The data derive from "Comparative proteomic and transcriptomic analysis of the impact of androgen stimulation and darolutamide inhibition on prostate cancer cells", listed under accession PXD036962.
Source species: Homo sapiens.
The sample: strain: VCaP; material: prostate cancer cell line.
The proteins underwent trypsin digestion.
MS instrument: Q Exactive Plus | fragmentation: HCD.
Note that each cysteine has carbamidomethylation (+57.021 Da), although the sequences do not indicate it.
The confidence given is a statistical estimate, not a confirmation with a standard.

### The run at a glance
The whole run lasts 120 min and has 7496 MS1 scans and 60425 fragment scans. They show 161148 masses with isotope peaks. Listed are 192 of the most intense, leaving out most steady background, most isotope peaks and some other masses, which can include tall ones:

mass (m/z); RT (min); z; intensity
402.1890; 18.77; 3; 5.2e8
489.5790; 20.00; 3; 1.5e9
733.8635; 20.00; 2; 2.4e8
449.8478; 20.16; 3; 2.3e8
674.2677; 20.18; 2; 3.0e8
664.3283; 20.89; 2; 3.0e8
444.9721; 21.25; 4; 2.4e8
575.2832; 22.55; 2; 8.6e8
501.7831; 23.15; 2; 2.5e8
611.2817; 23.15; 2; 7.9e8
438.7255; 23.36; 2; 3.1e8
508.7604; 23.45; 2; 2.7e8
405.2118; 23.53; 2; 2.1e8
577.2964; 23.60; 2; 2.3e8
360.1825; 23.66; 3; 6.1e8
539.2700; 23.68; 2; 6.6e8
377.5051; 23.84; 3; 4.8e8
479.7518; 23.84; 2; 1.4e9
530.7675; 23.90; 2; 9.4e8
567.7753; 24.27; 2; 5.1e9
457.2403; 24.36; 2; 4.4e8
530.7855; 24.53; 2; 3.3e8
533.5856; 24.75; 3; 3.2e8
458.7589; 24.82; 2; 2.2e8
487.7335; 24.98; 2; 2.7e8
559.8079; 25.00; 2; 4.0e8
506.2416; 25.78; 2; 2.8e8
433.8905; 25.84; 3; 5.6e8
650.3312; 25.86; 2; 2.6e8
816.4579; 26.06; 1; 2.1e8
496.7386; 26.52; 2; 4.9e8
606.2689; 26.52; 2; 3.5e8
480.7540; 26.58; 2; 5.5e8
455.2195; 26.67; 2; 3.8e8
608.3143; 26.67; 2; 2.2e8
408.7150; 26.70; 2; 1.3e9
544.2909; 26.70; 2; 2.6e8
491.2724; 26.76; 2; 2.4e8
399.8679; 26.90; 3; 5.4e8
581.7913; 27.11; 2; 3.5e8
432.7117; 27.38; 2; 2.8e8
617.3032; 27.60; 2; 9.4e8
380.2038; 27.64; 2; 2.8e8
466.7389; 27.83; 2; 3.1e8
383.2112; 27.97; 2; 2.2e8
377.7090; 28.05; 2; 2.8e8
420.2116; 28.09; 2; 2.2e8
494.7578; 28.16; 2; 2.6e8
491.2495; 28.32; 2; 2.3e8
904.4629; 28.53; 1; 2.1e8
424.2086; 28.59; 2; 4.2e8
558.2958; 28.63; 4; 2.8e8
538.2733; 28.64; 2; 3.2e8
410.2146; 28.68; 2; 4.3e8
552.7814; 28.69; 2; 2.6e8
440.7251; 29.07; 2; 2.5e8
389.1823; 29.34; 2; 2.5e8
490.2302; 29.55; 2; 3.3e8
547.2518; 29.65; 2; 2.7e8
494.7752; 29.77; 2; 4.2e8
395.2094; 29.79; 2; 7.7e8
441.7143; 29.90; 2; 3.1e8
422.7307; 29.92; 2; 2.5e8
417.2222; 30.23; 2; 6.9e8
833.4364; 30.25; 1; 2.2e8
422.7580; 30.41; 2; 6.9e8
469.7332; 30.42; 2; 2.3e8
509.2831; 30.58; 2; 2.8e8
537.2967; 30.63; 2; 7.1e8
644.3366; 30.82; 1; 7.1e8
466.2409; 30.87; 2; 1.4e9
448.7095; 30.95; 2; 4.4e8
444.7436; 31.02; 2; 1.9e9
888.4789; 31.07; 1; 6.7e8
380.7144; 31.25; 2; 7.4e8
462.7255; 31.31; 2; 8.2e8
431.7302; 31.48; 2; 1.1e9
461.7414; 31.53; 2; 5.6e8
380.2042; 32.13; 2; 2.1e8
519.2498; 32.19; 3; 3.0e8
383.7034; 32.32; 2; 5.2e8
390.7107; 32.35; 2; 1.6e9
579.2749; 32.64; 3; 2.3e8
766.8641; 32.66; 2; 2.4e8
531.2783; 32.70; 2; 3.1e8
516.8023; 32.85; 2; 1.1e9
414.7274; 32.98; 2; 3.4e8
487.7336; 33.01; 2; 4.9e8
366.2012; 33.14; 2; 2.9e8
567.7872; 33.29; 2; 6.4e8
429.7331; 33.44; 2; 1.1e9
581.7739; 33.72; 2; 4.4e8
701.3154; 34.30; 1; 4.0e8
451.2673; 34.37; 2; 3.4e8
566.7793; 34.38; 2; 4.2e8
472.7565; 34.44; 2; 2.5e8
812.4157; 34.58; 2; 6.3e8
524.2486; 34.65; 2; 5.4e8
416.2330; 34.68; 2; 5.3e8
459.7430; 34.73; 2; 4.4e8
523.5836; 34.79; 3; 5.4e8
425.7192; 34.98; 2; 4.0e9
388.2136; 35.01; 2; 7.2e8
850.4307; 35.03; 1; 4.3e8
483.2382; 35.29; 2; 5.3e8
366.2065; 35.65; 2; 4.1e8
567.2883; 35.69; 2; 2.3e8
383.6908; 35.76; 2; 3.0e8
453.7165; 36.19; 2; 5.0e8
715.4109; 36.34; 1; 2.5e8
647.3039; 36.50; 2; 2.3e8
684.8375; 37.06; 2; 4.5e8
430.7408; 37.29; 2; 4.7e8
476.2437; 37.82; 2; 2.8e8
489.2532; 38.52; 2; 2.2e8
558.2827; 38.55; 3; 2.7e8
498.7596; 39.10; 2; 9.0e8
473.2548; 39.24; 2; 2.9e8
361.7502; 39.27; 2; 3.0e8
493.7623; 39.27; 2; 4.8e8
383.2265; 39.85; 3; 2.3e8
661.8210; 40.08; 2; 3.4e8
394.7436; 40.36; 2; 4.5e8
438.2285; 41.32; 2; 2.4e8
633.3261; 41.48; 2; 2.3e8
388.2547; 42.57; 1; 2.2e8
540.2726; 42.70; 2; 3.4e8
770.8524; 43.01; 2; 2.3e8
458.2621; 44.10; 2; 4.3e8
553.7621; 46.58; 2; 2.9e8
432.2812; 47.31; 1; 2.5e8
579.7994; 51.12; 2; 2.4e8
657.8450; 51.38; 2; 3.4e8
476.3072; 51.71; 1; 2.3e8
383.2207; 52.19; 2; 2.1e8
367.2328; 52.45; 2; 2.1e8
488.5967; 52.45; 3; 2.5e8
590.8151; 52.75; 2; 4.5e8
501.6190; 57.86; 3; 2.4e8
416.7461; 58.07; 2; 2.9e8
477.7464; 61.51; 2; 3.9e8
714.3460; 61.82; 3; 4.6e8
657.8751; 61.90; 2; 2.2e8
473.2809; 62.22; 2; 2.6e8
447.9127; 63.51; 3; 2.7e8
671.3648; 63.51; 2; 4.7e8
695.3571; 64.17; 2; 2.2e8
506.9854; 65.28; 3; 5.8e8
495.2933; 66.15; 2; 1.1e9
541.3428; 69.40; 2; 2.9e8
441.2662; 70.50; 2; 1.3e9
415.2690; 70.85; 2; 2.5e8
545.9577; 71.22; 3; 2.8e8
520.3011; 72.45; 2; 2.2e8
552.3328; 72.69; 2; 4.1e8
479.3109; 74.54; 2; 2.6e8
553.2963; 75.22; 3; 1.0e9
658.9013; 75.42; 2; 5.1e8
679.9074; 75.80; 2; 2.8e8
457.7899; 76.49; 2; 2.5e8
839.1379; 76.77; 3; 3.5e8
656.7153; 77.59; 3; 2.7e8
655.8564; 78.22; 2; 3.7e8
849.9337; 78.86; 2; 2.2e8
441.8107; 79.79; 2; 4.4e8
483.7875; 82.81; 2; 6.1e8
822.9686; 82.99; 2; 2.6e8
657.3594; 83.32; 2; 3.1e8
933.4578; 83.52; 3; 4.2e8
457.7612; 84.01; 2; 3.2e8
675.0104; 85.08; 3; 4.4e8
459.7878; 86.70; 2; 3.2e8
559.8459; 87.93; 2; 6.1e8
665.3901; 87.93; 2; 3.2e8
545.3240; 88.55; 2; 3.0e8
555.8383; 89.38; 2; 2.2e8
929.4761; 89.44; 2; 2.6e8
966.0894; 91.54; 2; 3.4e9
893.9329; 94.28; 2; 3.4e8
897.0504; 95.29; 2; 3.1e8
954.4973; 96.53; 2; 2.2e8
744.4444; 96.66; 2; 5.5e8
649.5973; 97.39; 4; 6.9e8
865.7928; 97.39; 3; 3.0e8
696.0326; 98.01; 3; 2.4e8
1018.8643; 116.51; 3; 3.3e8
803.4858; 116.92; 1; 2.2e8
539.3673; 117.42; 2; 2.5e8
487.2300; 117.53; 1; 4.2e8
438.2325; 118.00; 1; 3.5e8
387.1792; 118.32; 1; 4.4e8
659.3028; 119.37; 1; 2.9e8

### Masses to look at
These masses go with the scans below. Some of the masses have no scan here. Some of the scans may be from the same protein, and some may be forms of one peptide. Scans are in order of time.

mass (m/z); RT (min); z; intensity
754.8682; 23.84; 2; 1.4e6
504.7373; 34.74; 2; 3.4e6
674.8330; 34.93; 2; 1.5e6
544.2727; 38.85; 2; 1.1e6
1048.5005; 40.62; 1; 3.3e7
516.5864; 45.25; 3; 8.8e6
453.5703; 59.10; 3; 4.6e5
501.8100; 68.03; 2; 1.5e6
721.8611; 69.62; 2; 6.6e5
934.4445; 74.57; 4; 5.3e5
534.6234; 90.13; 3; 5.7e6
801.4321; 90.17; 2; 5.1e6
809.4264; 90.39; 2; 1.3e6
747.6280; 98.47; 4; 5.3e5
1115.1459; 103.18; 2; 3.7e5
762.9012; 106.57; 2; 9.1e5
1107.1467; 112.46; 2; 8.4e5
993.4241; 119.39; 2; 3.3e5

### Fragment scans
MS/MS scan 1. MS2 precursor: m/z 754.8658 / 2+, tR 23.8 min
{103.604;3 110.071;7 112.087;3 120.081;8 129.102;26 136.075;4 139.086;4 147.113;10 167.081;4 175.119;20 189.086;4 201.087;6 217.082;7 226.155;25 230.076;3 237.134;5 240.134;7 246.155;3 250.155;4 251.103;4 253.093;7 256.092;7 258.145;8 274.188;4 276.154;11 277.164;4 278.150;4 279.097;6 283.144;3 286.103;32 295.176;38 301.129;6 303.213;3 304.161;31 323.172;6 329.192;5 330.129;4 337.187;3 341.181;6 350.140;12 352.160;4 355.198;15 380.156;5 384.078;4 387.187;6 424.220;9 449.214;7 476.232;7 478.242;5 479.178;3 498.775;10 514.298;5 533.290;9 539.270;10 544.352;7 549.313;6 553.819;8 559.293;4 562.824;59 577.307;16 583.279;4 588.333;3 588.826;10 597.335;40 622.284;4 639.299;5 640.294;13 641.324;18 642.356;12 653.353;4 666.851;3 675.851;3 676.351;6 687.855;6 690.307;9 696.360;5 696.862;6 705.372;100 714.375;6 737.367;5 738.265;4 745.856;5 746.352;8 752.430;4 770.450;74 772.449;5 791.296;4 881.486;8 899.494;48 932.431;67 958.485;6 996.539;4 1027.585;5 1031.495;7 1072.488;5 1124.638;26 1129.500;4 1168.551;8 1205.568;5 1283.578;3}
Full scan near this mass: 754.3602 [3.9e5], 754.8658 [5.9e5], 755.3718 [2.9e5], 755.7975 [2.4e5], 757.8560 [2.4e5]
Fragment annotation:
y(1)	175.119
y(2)	304.161
y(8)	932.431
y(9)	1031.495
y(10)	1168.551
y(11)	1283.578
b(2)	226.155
b(3)	341.181
b(4)	478.242
b(5)	577.307
b(11)	1205.568
b(3)-H2O	323.172
b(5)-H2O	559.293
a(5)	549.313
p-H2O 2+	745.856
p-NH3 2+	746.352
immonium H	110.071
immonium R-NH3	112.087
Match: KPDHVPISSEDER
Match confidence: probable, 90%
Other possibilities: none
Source protein: Ubiquitin-like modifier-activating enzyme 6 (UBA6, A0AVT1)

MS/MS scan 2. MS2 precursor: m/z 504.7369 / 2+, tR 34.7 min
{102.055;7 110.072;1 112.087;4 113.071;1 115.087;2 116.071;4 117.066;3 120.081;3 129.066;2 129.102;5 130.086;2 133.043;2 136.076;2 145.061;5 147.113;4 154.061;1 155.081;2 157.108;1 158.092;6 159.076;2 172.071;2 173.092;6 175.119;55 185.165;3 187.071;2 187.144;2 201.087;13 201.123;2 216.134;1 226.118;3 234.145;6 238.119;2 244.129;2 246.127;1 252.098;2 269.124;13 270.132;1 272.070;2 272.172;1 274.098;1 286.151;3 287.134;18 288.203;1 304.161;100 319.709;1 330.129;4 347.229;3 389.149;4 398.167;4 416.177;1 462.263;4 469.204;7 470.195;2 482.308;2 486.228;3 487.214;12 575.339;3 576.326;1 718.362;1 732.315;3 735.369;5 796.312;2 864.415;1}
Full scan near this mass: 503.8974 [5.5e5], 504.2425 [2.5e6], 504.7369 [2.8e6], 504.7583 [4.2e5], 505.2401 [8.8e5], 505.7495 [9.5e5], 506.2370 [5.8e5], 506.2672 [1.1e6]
Fragment annotation:
y(1)	147.113
y(2)	234.145
y(3)	347.229
y(5)	575.339
y(6)	735.369
y(7)	864.415
b(2)	145.061
y(1)-H2O	129.102
y(1)-NH3	130.086
y(2)-H2O	216.134
a(2)	117.066
immonium E	102.055
immonium C(cam)	133.043
Match: SGECIDISK
Match confidence: probable, 90%
Other possibilities: none
Source protein: Very low-density lipoprotein receptor (VLDLR, P98155)

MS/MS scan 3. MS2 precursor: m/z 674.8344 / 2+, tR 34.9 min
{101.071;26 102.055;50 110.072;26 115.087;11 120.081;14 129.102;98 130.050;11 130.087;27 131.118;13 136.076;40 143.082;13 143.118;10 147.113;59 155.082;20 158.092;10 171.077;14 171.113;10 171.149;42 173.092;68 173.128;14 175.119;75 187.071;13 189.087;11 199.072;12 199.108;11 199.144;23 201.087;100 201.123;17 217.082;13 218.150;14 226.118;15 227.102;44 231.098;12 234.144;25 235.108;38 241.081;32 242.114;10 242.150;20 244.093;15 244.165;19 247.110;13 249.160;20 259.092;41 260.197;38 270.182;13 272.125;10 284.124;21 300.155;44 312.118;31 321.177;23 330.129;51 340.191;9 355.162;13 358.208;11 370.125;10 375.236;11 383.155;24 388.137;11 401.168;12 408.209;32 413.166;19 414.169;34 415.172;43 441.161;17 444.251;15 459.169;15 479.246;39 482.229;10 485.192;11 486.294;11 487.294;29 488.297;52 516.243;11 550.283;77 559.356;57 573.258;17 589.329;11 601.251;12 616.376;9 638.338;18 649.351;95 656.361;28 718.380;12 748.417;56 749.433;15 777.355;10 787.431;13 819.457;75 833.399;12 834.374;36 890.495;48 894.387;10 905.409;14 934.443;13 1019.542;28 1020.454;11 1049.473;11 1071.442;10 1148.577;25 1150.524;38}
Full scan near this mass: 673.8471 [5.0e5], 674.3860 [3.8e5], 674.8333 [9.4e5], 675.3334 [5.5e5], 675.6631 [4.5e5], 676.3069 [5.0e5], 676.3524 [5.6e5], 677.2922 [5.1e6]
Fragment annotation:
y(1)	147.113
y(2)	234.144
y(3)	321.177
y(4)	408.209
y(5)	479.246
y(6)	550.283
y(7)	649.351
y(8)	748.417
y(9)	819.457
y(10)	890.495
y(11)	1019.542
y(12)	1148.577
b(2)	201.087
b(3)	330.129
b(4)	459.169
b(6)	601.251
y(1)-H2O	129.102
y(1)-NH3	130.087
b(3)-H2O	312.118
b(4)-H2O	441.161
a(2)	173.092
internal AAV	242.150
internal AVV	270.182
internal EAA	272.125
internal EEE-H2O	370.125
internal EEE	388.137
internal EEAA	401.168
immonium E	102.055
Match: AEEEAAVVAASSSK
Match confidence: confident, 99%
Other possibilities: none
Source protein: Trinucleotide repeat-containing gene 18 protein (TNRC18, O15417)
Another precursor seems to contribute: DSQDAGGFGPEDR (2+), giving y(1) 175.119, y(4) 516.243, y(5) 573.258, y(7) 777.355, y(8) 834.374, y(9) 905.409

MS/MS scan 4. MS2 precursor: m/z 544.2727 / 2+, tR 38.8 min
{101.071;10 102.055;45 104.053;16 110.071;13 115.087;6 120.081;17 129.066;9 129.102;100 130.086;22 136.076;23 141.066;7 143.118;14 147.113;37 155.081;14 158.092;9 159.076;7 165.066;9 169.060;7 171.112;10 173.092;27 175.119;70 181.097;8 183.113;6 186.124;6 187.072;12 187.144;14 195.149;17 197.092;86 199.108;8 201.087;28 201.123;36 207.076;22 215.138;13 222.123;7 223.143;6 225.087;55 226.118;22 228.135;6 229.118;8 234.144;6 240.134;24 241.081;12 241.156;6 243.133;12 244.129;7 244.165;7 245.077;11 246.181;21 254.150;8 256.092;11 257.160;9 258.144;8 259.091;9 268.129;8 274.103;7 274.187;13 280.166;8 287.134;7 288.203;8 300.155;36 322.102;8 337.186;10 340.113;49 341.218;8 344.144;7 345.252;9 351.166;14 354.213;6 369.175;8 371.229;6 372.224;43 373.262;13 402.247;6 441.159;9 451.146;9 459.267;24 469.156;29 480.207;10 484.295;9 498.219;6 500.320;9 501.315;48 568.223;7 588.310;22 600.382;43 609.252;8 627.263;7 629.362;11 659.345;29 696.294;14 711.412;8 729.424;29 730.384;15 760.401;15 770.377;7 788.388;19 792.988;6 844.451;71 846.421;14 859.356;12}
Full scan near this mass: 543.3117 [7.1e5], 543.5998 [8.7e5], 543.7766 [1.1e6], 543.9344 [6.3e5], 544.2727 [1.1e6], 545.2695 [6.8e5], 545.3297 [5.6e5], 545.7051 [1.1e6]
Fragment annotation:
y(1)	175.119
y(2)	288.203
y(4)	402.247
y(5)	459.267
y(6)	588.310
y(7)	659.345
y(8)	788.388
b(2)	187.072
b(3)	300.155
y(1)-NH3	158.092
y(8)-H2O	770.377
b(2)-H2O	169.060
a(1)	102.055
a(2)	159.076
Match: EGLEAEGGGLR
Match confidence: confident, 99%
Other possibilities: none
Source protein: RNA exonuclease 1 homolog (REXO1, Q8N1G1)

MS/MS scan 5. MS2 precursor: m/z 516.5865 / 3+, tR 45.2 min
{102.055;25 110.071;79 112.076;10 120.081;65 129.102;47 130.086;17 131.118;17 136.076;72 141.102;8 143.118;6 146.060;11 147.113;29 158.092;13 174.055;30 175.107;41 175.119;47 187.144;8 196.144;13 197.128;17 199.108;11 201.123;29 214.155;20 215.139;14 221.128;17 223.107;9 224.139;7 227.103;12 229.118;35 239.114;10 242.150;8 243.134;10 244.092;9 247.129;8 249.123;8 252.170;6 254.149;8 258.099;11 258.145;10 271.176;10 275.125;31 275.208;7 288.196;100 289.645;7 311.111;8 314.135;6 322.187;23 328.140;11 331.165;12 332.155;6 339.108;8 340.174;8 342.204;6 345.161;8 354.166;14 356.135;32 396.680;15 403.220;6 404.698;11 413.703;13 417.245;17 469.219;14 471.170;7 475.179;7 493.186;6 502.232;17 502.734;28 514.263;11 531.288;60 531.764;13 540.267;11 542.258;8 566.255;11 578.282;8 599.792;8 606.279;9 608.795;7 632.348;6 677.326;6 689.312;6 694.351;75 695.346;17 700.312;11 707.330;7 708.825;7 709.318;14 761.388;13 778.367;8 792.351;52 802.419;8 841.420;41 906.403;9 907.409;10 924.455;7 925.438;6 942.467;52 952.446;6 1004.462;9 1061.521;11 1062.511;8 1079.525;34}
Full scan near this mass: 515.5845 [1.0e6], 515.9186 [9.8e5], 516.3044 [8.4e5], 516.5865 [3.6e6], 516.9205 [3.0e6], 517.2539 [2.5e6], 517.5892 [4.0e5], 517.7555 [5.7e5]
Fragment annotation: -
Match: no confident match

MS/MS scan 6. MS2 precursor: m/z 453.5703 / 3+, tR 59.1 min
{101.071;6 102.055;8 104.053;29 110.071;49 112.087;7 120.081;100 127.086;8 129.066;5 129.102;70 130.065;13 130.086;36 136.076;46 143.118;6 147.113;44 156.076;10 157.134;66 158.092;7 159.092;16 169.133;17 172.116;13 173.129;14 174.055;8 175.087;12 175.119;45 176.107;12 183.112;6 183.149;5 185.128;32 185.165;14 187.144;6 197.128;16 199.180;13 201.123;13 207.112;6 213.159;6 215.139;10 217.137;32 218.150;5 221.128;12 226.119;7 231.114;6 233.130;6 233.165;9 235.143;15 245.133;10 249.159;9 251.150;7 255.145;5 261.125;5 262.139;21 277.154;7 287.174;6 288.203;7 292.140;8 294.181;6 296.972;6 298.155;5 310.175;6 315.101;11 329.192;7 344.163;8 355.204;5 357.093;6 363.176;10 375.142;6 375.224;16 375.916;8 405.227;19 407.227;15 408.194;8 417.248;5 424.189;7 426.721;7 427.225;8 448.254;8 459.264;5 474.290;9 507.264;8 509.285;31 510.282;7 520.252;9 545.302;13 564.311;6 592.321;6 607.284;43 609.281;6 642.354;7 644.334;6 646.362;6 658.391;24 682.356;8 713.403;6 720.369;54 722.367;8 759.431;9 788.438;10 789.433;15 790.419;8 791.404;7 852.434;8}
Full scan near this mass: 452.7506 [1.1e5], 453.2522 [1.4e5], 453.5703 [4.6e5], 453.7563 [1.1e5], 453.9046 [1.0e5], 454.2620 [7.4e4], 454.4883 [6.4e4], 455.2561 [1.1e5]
Fragment annotation:
y(1)	147.113
y(2)	218.150
y(3)	355.204
y(5)	509.285
y(5) 2+	255.145
y(8)	852.434
y(8) 2+	426.721
b(2)	245.133
b(3)	408.194
b(4)	507.264
y(1)-H2O	129.102
y(1)-NH3	130.086
y(2)-NH3	201.123
y(6)-CH4SO	592.321
y(8)-CH4SO	788.438
a(2)	217.137
internal PGH	292.140
internal PVM(+15.99)	344.163
internal PGHA	363.176
internal YVPV	459.264
immonium M	104.053
immonium H	110.071
immonium Y	136.076
y(8) 2+ M+1	427.225
Match: MLYVPVM(+15.99)PGHAK
Match confidence: confident, 99%
Other possibilities: none
Source protein: Ubiquitin-like modifier-activating enzyme 6 (UBA6, A0AVT1)
Another precursor seems to contribute: ALLSDMVR (2+), giving y(1) 175.119, b(2) 185.128, y(3) 405.227, y(4) 520.252, y(5) 607.284, y(6) 720.369

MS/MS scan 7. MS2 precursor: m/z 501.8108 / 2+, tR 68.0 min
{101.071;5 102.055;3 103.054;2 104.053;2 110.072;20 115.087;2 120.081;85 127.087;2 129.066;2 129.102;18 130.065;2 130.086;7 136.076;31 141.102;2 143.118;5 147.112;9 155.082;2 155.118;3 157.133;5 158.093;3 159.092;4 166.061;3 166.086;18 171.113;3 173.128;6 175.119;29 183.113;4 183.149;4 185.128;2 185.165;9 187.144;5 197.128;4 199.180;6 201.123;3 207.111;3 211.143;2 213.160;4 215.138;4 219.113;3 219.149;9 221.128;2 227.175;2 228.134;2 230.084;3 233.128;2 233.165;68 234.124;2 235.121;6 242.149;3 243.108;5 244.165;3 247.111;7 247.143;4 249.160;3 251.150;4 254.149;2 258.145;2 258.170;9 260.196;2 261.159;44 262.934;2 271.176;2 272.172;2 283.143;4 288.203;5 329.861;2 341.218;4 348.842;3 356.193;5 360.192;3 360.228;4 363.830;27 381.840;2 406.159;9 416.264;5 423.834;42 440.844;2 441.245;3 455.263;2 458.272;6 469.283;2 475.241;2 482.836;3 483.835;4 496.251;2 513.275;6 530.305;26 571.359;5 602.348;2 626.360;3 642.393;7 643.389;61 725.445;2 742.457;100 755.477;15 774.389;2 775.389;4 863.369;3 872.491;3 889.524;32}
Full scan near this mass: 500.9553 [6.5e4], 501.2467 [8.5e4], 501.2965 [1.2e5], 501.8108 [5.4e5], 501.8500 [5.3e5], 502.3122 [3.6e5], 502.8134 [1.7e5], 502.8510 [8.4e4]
Fragment annotation:
y(1)	175.119
y(2)	288.203
y(3)	416.264
y(4)	530.305
y(5)	643.389
y(6)	742.457
y(7)	889.524
b(2)	261.159
b(3)	360.228
y(1)-NH3	158.093
y(2)-NH3	271.176
y(4)-NH3	513.275
y(5)-NH3	626.360
y(7)-NH3	872.491
a(2)	233.165
internal VL-CO	185.165
internal VL	213.160
internal FV-CO	219.149
internal LN	228.134
internal QL	242.149
internal NQ	243.108
internal FV	247.143
internal LNQ	356.193
internal VLNQ	455.263
immonium Q	101.071
immonium F	120.081
Match: IFVLNQLR
Match confidence: confident, 99%
Other possibilities: none
Source protein: eIF-2-alpha kinase GCN2 (EIF2AK4, Q9P2K8)

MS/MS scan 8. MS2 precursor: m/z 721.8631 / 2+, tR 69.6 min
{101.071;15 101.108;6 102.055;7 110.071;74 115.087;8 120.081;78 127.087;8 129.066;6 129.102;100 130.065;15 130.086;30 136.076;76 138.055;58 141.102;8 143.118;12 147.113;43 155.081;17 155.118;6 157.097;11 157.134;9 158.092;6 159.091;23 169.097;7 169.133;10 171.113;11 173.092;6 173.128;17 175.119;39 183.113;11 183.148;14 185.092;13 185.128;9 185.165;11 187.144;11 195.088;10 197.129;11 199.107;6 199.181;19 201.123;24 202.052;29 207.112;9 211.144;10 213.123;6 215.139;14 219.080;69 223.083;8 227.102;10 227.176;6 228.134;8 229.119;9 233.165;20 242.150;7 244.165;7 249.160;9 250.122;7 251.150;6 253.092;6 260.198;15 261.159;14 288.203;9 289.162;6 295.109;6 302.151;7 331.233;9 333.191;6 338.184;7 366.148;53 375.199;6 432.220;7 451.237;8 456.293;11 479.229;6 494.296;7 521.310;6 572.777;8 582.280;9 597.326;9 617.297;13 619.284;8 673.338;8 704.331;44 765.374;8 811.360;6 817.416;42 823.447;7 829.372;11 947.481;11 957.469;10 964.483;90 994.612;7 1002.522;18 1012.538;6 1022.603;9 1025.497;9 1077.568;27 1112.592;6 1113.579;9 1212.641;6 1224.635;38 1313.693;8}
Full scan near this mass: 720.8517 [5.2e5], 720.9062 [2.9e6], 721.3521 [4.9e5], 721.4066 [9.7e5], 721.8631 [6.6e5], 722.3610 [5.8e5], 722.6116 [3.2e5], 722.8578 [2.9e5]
Fragment annotation:
y(1)	175.119
y(3)	375.199
y(4)	432.220
y(6)	617.297
y(7)	704.331
y(8)	817.416
y(9)	964.483
y(10)	1077.568
y(11)	1224.635
b(2)	219.080
b(3)	366.148
b(4)	479.229
y(1)-NH3	158.092
b(2)-CH4SO	155.081
b(3)-CH4SO	302.151
a(4)	451.237
internal FIFL	521.310
immonium E	102.055
immonium F	120.081
Match: AM(+15.99)FIFLSNAGAER
Match confidence: confident, 99%
Other possibilities: none
Source protein: Torsin-1A (TOR1A, O14656)

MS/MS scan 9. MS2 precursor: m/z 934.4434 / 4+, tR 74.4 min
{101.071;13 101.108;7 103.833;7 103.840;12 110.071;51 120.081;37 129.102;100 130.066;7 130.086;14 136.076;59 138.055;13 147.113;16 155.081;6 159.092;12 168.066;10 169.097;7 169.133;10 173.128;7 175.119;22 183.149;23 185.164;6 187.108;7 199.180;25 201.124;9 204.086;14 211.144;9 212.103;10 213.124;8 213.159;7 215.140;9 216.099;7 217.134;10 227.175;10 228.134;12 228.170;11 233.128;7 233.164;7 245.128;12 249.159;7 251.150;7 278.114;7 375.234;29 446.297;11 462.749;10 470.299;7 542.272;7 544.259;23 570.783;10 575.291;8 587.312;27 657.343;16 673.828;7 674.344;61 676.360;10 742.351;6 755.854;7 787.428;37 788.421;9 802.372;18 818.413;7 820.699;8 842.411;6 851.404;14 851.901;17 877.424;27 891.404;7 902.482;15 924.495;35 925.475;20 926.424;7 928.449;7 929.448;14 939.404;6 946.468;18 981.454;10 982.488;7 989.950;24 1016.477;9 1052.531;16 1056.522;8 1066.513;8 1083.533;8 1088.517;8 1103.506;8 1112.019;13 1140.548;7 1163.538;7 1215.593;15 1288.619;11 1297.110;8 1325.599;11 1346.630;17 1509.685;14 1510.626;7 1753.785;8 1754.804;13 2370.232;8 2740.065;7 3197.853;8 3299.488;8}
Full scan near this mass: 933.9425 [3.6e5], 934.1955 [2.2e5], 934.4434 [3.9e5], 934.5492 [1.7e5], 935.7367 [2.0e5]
Fragment annotation:
y(1)	175.119
y(3)	375.234
y(5)	587.312
y(6)	674.344
y(7)	787.428
y(8)	924.495
y(8) 2+	462.749
y(9)	1052.531
y(10)	1215.593
y(11)	1346.630
y(11) 2+	673.828
y(12)	1509.685
y(14) 2+	877.424
b(2)	228.170
b(4)	470.299
b(8)	818.413
b(9)	946.468
b(10)	1083.533
b(10) 2+	542.272
b(11)	1140.548
b(11) 2+	570.783
b(16) 2+	851.404
b(18) 2+	989.950
b(20) 2+	1112.019
y(2)-NH3	245.128
y(17)-H2O 2+	1056.522
b(2)-NH3	211.144
b(10)-NH3	1066.513
b(16)-H2O 2+	842.411
b(18)-NH3 2+	981.454
b(20)-NH3 2+	1103.506
a(1)	101.108
p-NH3 4+	929.448
internal GP	155.081
internal LS-CO	173.128
internal LS	201.124
internal NP	212.103
internal SQ	216.099
internal HI	251.150
internal YN	278.114
immonium Q	101.071
immonium H	110.071
immonium F	120.081
immonium Y	136.076
b(16) 2+ M+1	851.901
Match: KVELSSSSQHGPSYDVYNPFYMYQHISPDLSR picked at isotope +3
Match confidence: probable, 90%
Other possibilities: KVELSSSSQHGPSYDVYN(+0.98)PFYMYQHISPDLSR picked at isotope +2 (unlikely, 5%)
Either deamidation, or the instrument picked a heavier isotope.
Source protein: Tandem C2 domains nuclear protein (TC2N, Q8N9U0)

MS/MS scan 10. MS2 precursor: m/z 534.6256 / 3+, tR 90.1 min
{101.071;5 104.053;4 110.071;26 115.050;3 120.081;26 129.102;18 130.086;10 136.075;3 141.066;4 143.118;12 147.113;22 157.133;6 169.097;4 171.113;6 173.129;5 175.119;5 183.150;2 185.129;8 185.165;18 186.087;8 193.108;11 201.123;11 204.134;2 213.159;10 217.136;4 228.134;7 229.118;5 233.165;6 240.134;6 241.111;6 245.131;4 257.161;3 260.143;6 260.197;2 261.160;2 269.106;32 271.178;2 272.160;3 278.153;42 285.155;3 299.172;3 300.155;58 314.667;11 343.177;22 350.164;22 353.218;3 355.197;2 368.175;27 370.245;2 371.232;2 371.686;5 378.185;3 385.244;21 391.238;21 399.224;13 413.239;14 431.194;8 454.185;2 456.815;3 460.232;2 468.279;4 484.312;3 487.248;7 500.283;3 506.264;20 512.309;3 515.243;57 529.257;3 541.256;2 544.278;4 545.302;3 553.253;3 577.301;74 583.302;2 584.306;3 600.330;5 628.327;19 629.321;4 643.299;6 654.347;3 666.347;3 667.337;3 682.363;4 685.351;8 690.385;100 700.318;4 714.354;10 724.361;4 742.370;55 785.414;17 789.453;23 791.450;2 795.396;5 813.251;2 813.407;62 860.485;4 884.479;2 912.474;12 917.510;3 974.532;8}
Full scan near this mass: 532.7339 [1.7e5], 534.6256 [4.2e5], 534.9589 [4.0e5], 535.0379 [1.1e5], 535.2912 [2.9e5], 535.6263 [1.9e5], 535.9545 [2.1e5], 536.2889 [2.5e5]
Fragment annotation:
y(1)	147.113
y(2)	278.153
y(3)	391.238
y(4)	506.264
y(5)	577.301
y(6)	690.385
y(7)	789.453
y(8)	860.485
y(9)	917.510
y(10)	974.532
b(2)	269.106
b(3)	368.175
b(4)	515.243
b(5)	628.327
b(5) 2+	314.667
b(6)	685.351
b(6) 2+	343.177
b(7)	742.370
b(7) 2+	371.686
b(8)	813.407
b(9)	912.474
y(1)-H2O	129.102
y(1)-NH3	130.086
y(2)-H2O	260.143
b(3)-H2O	350.164
b(6)-H2O	667.337
b(7)-H2O	724.361
b(8)-H2O	795.396
a(2)	241.111
a(4)	487.248
a(5)	600.330
a(8)	785.414
a(9)	884.479
internal GG	115.050
internal LG-CO	143.118
internal LA-CO	157.133
internal LG	171.113
internal LA	185.129
internal VL-CO	185.165
internal GGA	186.087
internal DI-CO	201.123
internal VL	213.159
internal IM-CO	217.136
internal LGG	228.134
internal DI	229.118
internal FL-CO	233.165
internal IM	245.131
internal FL	261.160
internal GGAV	285.155
internal LGGA	299.172
internal LAD	300.155
internal MVF	378.185
internal VLAD	399.224
internal LADI	413.239
internal ADIM	431.194
immonium M	104.053
immonium H	110.071
immonium F	120.081
Match: HMVFLGGAVLADIMK
Match confidence: confident, 99%
Other possibilities: none
Source protein: Actin-related protein 2 (ACTR2, P61160)

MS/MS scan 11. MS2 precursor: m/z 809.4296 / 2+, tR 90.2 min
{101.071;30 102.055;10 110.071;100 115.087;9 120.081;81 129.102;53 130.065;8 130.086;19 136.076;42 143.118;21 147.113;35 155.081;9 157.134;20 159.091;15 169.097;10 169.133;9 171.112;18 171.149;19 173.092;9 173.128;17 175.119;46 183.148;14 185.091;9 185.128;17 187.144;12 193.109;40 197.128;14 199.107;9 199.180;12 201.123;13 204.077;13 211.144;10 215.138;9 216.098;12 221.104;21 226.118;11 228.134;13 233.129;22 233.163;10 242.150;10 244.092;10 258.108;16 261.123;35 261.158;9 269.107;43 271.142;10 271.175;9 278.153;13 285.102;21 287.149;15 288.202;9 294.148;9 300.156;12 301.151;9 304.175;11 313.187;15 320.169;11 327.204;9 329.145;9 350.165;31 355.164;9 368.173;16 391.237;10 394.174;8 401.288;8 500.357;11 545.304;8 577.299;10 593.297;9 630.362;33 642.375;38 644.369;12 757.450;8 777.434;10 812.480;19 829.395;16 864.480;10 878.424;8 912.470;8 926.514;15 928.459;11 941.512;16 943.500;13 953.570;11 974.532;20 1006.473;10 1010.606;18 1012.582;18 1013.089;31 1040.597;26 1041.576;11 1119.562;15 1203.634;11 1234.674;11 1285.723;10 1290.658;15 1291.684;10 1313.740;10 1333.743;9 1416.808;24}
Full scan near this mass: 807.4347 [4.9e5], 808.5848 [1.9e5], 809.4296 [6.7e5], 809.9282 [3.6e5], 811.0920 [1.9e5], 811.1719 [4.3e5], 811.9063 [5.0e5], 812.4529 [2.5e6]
Relative to scan 10, the neutral mass is about 15.99 Da heavier. Recurring here: scan 10's y(1), y(2), y(3), y(5) and y(10). Shifted by that mass: scan 10's b(2) to 285.102, b(8) to 829.395, b(9) to 928.459.
Fragment annotation:
y(1)	147.113
y(2)	278.153
y(3)	391.237
y(5)	577.299
y(10)	974.532
y(12)	1234.674
y(13)	1333.743
b(2)	285.102
b(8)	829.395
b(9)	928.459
b(10)	1041.576
y(1)-H2O	129.102
y(1)-NH3	130.086
y(2)-NH3	261.123
b(2)-CH4SO	221.104
b(3)-CH4SO	320.169
internal LGG	228.134
internal LAD	300.156
immonium H	110.071
immonium F	120.081
Match: HM(+15.99)VFLGGAVLADIMK
Match confidence: confident, 98%
Other possibilities: none
Source protein: Actin-related protein 2 (ACTR2, P61160)

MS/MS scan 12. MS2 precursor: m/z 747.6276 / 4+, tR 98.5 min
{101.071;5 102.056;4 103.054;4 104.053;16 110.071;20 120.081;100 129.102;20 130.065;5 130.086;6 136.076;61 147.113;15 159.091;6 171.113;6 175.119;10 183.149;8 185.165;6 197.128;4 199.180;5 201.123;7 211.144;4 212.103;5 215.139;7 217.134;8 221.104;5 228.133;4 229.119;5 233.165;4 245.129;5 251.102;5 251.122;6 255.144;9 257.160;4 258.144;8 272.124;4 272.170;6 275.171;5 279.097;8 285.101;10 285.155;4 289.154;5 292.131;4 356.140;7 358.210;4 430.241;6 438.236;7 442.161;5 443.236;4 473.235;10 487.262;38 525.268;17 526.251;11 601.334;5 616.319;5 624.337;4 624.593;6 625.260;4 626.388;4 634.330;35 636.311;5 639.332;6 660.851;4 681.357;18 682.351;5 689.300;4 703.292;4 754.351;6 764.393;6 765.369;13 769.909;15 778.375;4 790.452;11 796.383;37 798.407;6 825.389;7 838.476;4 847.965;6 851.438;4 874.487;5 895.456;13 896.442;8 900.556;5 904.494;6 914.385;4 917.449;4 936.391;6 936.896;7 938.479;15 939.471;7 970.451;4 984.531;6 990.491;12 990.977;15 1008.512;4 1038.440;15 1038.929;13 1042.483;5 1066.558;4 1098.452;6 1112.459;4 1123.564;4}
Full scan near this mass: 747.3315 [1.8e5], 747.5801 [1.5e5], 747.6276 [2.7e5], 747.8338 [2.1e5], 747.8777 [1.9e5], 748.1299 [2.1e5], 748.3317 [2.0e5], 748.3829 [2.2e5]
Fragment annotation:
y(1)	147.113
y(2)	275.171
y(3)	438.236
y(4)	525.268
y(5)	624.337
y(6)	681.357
y(7)	796.383
y(8)	895.456
y(10)	1123.564
b(2)	285.101
b(3)	356.140
b(5)	526.251
b(6)	639.332
b(7)	754.351
b(8)	825.389
b(9)	938.479
b(10)	1066.558
b(14) 2+	769.909
b(15) 2+	851.438
b(17) 2+	990.491
y(1)-H2O	129.102
y(1)-NH3	130.086
y(2)-H2O	257.160
y(2)-NH3	258.144
y(7)-H2O	778.375
b(2)-CH4SO	221.104
internal GL	171.113
internal ID-CO	201.123
internal PF-CO	217.134
internal ID	229.119
internal PF	245.129
internal SY	251.102
internal VDG	272.124
internal DY	279.097
internal YQ	292.131
internal DYY	442.161
immonium Q	101.071
immonium M	104.053
immonium H	110.071
immonium F	120.081
immonium Y	136.076
Match: M(+15.99)HAGLIDAIKPFLDYYDLVDGVSYQK
Match confidence: confident, 99%
Other possibilities: none
Source protein: Torsin-1A (TOR1A, O14656)

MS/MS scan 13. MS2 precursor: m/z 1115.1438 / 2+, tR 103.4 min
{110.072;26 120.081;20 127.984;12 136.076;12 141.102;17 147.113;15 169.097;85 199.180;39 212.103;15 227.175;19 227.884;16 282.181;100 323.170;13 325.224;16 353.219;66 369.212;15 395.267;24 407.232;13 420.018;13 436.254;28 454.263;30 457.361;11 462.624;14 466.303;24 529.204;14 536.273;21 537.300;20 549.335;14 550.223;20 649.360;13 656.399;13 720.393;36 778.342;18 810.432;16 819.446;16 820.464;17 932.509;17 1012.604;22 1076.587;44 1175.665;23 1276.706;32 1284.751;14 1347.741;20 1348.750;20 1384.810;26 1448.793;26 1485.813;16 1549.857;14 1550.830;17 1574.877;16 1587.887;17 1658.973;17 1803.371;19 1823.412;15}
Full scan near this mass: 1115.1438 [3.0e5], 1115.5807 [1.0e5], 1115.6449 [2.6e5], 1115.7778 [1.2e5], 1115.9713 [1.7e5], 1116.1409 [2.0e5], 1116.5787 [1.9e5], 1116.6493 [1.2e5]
Fragment annotation:
y(1)	147.113
y(3)	407.232
y(4)	536.273
y(5)	649.360
y(6)	720.393
y(10)	1076.587
y(11)	1175.665
y(12)	1276.706
y(13)	1347.741
y(14)	1448.793
y(15)	1549.857
b(2)	227.175
b(4)	395.267
y(6)-CH4SO	656.399
y(10)-CH4SO	1012.604
a(2)	199.180
internal IPA	282.181
internal PAIA	353.219
internal PAIAT	454.263
y(13) M+1	1348.750
Match: IIPAIATTTATVSGLVALEM(+15.99)IK
Match confidence: confident, 99%
Other possibilities: none
Source protein: Ubiquitin-like modifier-activating enzyme 6 (UBA6, A0AVT1)

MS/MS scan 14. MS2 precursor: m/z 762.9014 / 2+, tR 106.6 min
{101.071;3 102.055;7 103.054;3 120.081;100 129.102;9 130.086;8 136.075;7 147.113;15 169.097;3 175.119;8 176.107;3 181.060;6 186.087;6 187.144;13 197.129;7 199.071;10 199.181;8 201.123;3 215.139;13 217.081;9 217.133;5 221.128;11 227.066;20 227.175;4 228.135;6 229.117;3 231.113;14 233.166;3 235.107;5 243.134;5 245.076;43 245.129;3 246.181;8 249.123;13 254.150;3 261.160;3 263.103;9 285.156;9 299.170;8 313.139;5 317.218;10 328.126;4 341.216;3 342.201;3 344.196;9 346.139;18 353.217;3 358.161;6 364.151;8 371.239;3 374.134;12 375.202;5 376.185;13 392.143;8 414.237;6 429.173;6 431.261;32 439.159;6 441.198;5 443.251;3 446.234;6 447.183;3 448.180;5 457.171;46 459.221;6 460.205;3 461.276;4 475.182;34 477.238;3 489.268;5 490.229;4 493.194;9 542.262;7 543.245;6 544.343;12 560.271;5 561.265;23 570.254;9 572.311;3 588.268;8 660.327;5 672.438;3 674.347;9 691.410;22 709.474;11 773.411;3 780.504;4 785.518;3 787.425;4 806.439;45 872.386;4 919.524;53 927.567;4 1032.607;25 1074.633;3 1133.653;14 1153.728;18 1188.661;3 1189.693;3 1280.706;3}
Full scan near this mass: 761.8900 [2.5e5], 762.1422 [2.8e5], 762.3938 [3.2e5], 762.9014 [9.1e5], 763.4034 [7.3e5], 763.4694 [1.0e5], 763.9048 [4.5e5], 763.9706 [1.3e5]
Fragment annotation:
y(1)	147.113
y(2)	246.181
y(3)	317.218
y(4)	431.261
y(5)	544.343
y(6)	691.410
y(7)	806.439
y(8)	919.524
y(9)	1032.607
y(10)	1133.653
b(2)	245.076
b(3)	392.143
b(4)	493.194
y(1)-H2O	129.102
y(1)-NH3	130.086
y(4)-NH3	414.237
b(2)-H2O	227.066
b(3)-H2O	374.134
b(4)-H2O	475.182
b(5)-H2O	588.268
a(1)	102.055
a(2)	217.081
a(3)	364.151
internal NA	186.087
internal TL-CO	187.144
internal TL-H2O	197.129
internal LL-CO	199.181
internal LD-CO	201.123
internal TL	215.139
internal FT-CO	221.128
internal LL	227.175
internal IN	228.135
internal LD	229.117
internal FT-H2O	231.113
internal FI-CO	233.166
internal DF-CO	235.107
internal FT	249.123
internal FI	261.160
internal DF	263.103
internal NAV	285.156
internal INA	299.170
internal LLD	342.201
internal FIN	375.202
internal LDF	376.185
internal TLLD	443.251
internal LLDF	489.268
internal DFIN	490.229
immonium F	120.081
Match: EDFTLLDFINAVK
Match confidence: confident, 99%
Other possibilities: none
Source protein: Ubiquitin-like modifier-activating enzyme 6 (UBA6, A0AVT1)

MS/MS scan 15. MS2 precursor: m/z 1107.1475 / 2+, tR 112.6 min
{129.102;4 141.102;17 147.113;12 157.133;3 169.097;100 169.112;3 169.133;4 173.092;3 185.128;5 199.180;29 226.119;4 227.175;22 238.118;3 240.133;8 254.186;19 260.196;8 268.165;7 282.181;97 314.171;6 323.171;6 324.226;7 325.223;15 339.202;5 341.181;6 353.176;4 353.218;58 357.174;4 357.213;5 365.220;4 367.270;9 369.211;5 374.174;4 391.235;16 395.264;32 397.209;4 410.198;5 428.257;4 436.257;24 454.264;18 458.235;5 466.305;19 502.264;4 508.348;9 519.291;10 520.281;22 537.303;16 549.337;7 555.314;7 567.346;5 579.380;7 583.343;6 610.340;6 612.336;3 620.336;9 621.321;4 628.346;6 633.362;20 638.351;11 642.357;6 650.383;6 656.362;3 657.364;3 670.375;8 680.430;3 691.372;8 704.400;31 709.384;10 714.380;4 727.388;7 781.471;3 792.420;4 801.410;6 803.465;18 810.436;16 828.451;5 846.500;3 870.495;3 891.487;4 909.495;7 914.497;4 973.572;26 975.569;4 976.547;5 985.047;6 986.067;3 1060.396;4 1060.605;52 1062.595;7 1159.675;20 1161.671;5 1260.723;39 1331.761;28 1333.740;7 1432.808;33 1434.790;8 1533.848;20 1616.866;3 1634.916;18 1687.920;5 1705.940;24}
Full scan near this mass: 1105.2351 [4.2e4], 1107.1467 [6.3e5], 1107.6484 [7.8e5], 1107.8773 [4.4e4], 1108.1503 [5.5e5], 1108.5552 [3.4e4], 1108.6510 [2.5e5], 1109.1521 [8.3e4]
Relative to scan 13, this peptide measures about 15.99 Da lighter. Shared peaks include that scan's b(2), b(4) and y(1). Moved by the same mass: that scan's y(3) to 391.235, y(4) to 520.281, y(5) to 633.362, y(6) to 704.400, y(10) to 1060.605.
Fragment annotation:
y(1)	147.113
y(2)	260.196
y(3)	391.235
y(4)	520.281
y(5)	633.362
y(6)	704.400
y(7)	803.465
y(9)	973.572
y(10)	1060.605
y(11)	1159.675
y(12)	1260.723
y(13)	1331.761
y(14)	1432.808
y(15)	1533.848
y(16)	1634.916
y(17)	1705.940
b(2)	227.175
b(3)	324.226
b(4)	395.264
b(5)	508.348
b(6)	579.380
b(7)	680.430
b(8)	781.471
y(1)-H2O	129.102
y(4)-H2O	502.264
y(16)-H2O	1616.866
y(17)-H2O	1687.920
y(20)-H2O 2+	985.047
a(2)	199.180
a(4)	367.270
internal PA-CO	141.102
internal AI-CO	157.133
internal PA	169.097
internal AT	173.092
internal AI	185.128
internal IPA	282.181
internal ALE	314.171
internal PAIA	353.218
internal AIAT	357.213
internal LEM	374.174
internal PAIAT	454.264
internal PAIATT	555.314
Match: IIPAIATTTATVSGLVALEMIK
Match confidence: confident, 99%
Other possibilities: none
Source protein: Ubiquitin-like modifier-activating enzyme 6 (UBA6, A0AVT1)

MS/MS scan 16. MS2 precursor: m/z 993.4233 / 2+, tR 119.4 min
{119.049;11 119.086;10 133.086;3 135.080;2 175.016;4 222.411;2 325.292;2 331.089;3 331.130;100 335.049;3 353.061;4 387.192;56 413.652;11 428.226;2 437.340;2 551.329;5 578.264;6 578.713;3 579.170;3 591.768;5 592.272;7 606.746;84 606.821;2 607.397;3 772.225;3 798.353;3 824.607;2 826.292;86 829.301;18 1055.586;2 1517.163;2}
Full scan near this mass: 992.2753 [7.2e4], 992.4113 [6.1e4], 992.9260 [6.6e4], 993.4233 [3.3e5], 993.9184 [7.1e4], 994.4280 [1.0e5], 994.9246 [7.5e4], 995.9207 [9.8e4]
Fragment annotation: -
Match: not identified

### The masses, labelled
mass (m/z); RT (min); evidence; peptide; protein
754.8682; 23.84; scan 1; KPDHVPISSEDER; UBA6
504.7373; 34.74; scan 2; SGECIDISK; VLDLR
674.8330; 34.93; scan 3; AEEEAAVVAASSSK; TNRC18
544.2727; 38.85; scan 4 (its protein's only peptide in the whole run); EGLEAEGGGLR; REXO1 (rests on one peptide)
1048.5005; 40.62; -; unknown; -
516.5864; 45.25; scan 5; unknown; -
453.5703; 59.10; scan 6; MLYVPVM(+15.99)PGHAK; UBA6
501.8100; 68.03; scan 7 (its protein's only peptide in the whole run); IFVLNQLR; EIF2AK4 (rests on one peptide)
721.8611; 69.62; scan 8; AM(+15.99)FIFLSNAGAER; TOR1A
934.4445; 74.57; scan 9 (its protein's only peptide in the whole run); KVELSSSSQHGPSYDVYNPFYMYQHISPDLSR picked at isotope +3; TC2N (rests on one peptide)
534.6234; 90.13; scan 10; HMVFLGGAVLADIMK; ACTR2
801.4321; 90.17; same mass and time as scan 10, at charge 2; HMVFLGGAVLADIMK; ACTR2
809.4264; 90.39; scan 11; HM(+15.99)VFLGGAVLADIMK; ACTR2
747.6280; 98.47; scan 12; M(+15.99)HAGLIDAIKPFLDYYDLVDGVSYQK; TOR1A
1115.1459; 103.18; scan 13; IIPAIATTTATVSGLVALEM(+15.99)IK; UBA6
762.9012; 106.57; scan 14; EDFTLLDFINAVK; UBA6
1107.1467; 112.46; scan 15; IIPAIATTTATVSGLVALEMIK; UBA6
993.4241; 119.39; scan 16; unknown; -

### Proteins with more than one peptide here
- Scans 1, 6, 13, 14 and 15: 4 peptides of Ubiquitin-like modifier-activating enzyme 6 (UBA6, A0AVT1). These scans cover residues 810-822, 890-911, 964-976 and 992-1003 of its 1052 residues.
- Scans 8 and 12: 2 peptides of Torsin-1A (TOR1A, O14656). These scans cover residues 175-213 of its 332 residues.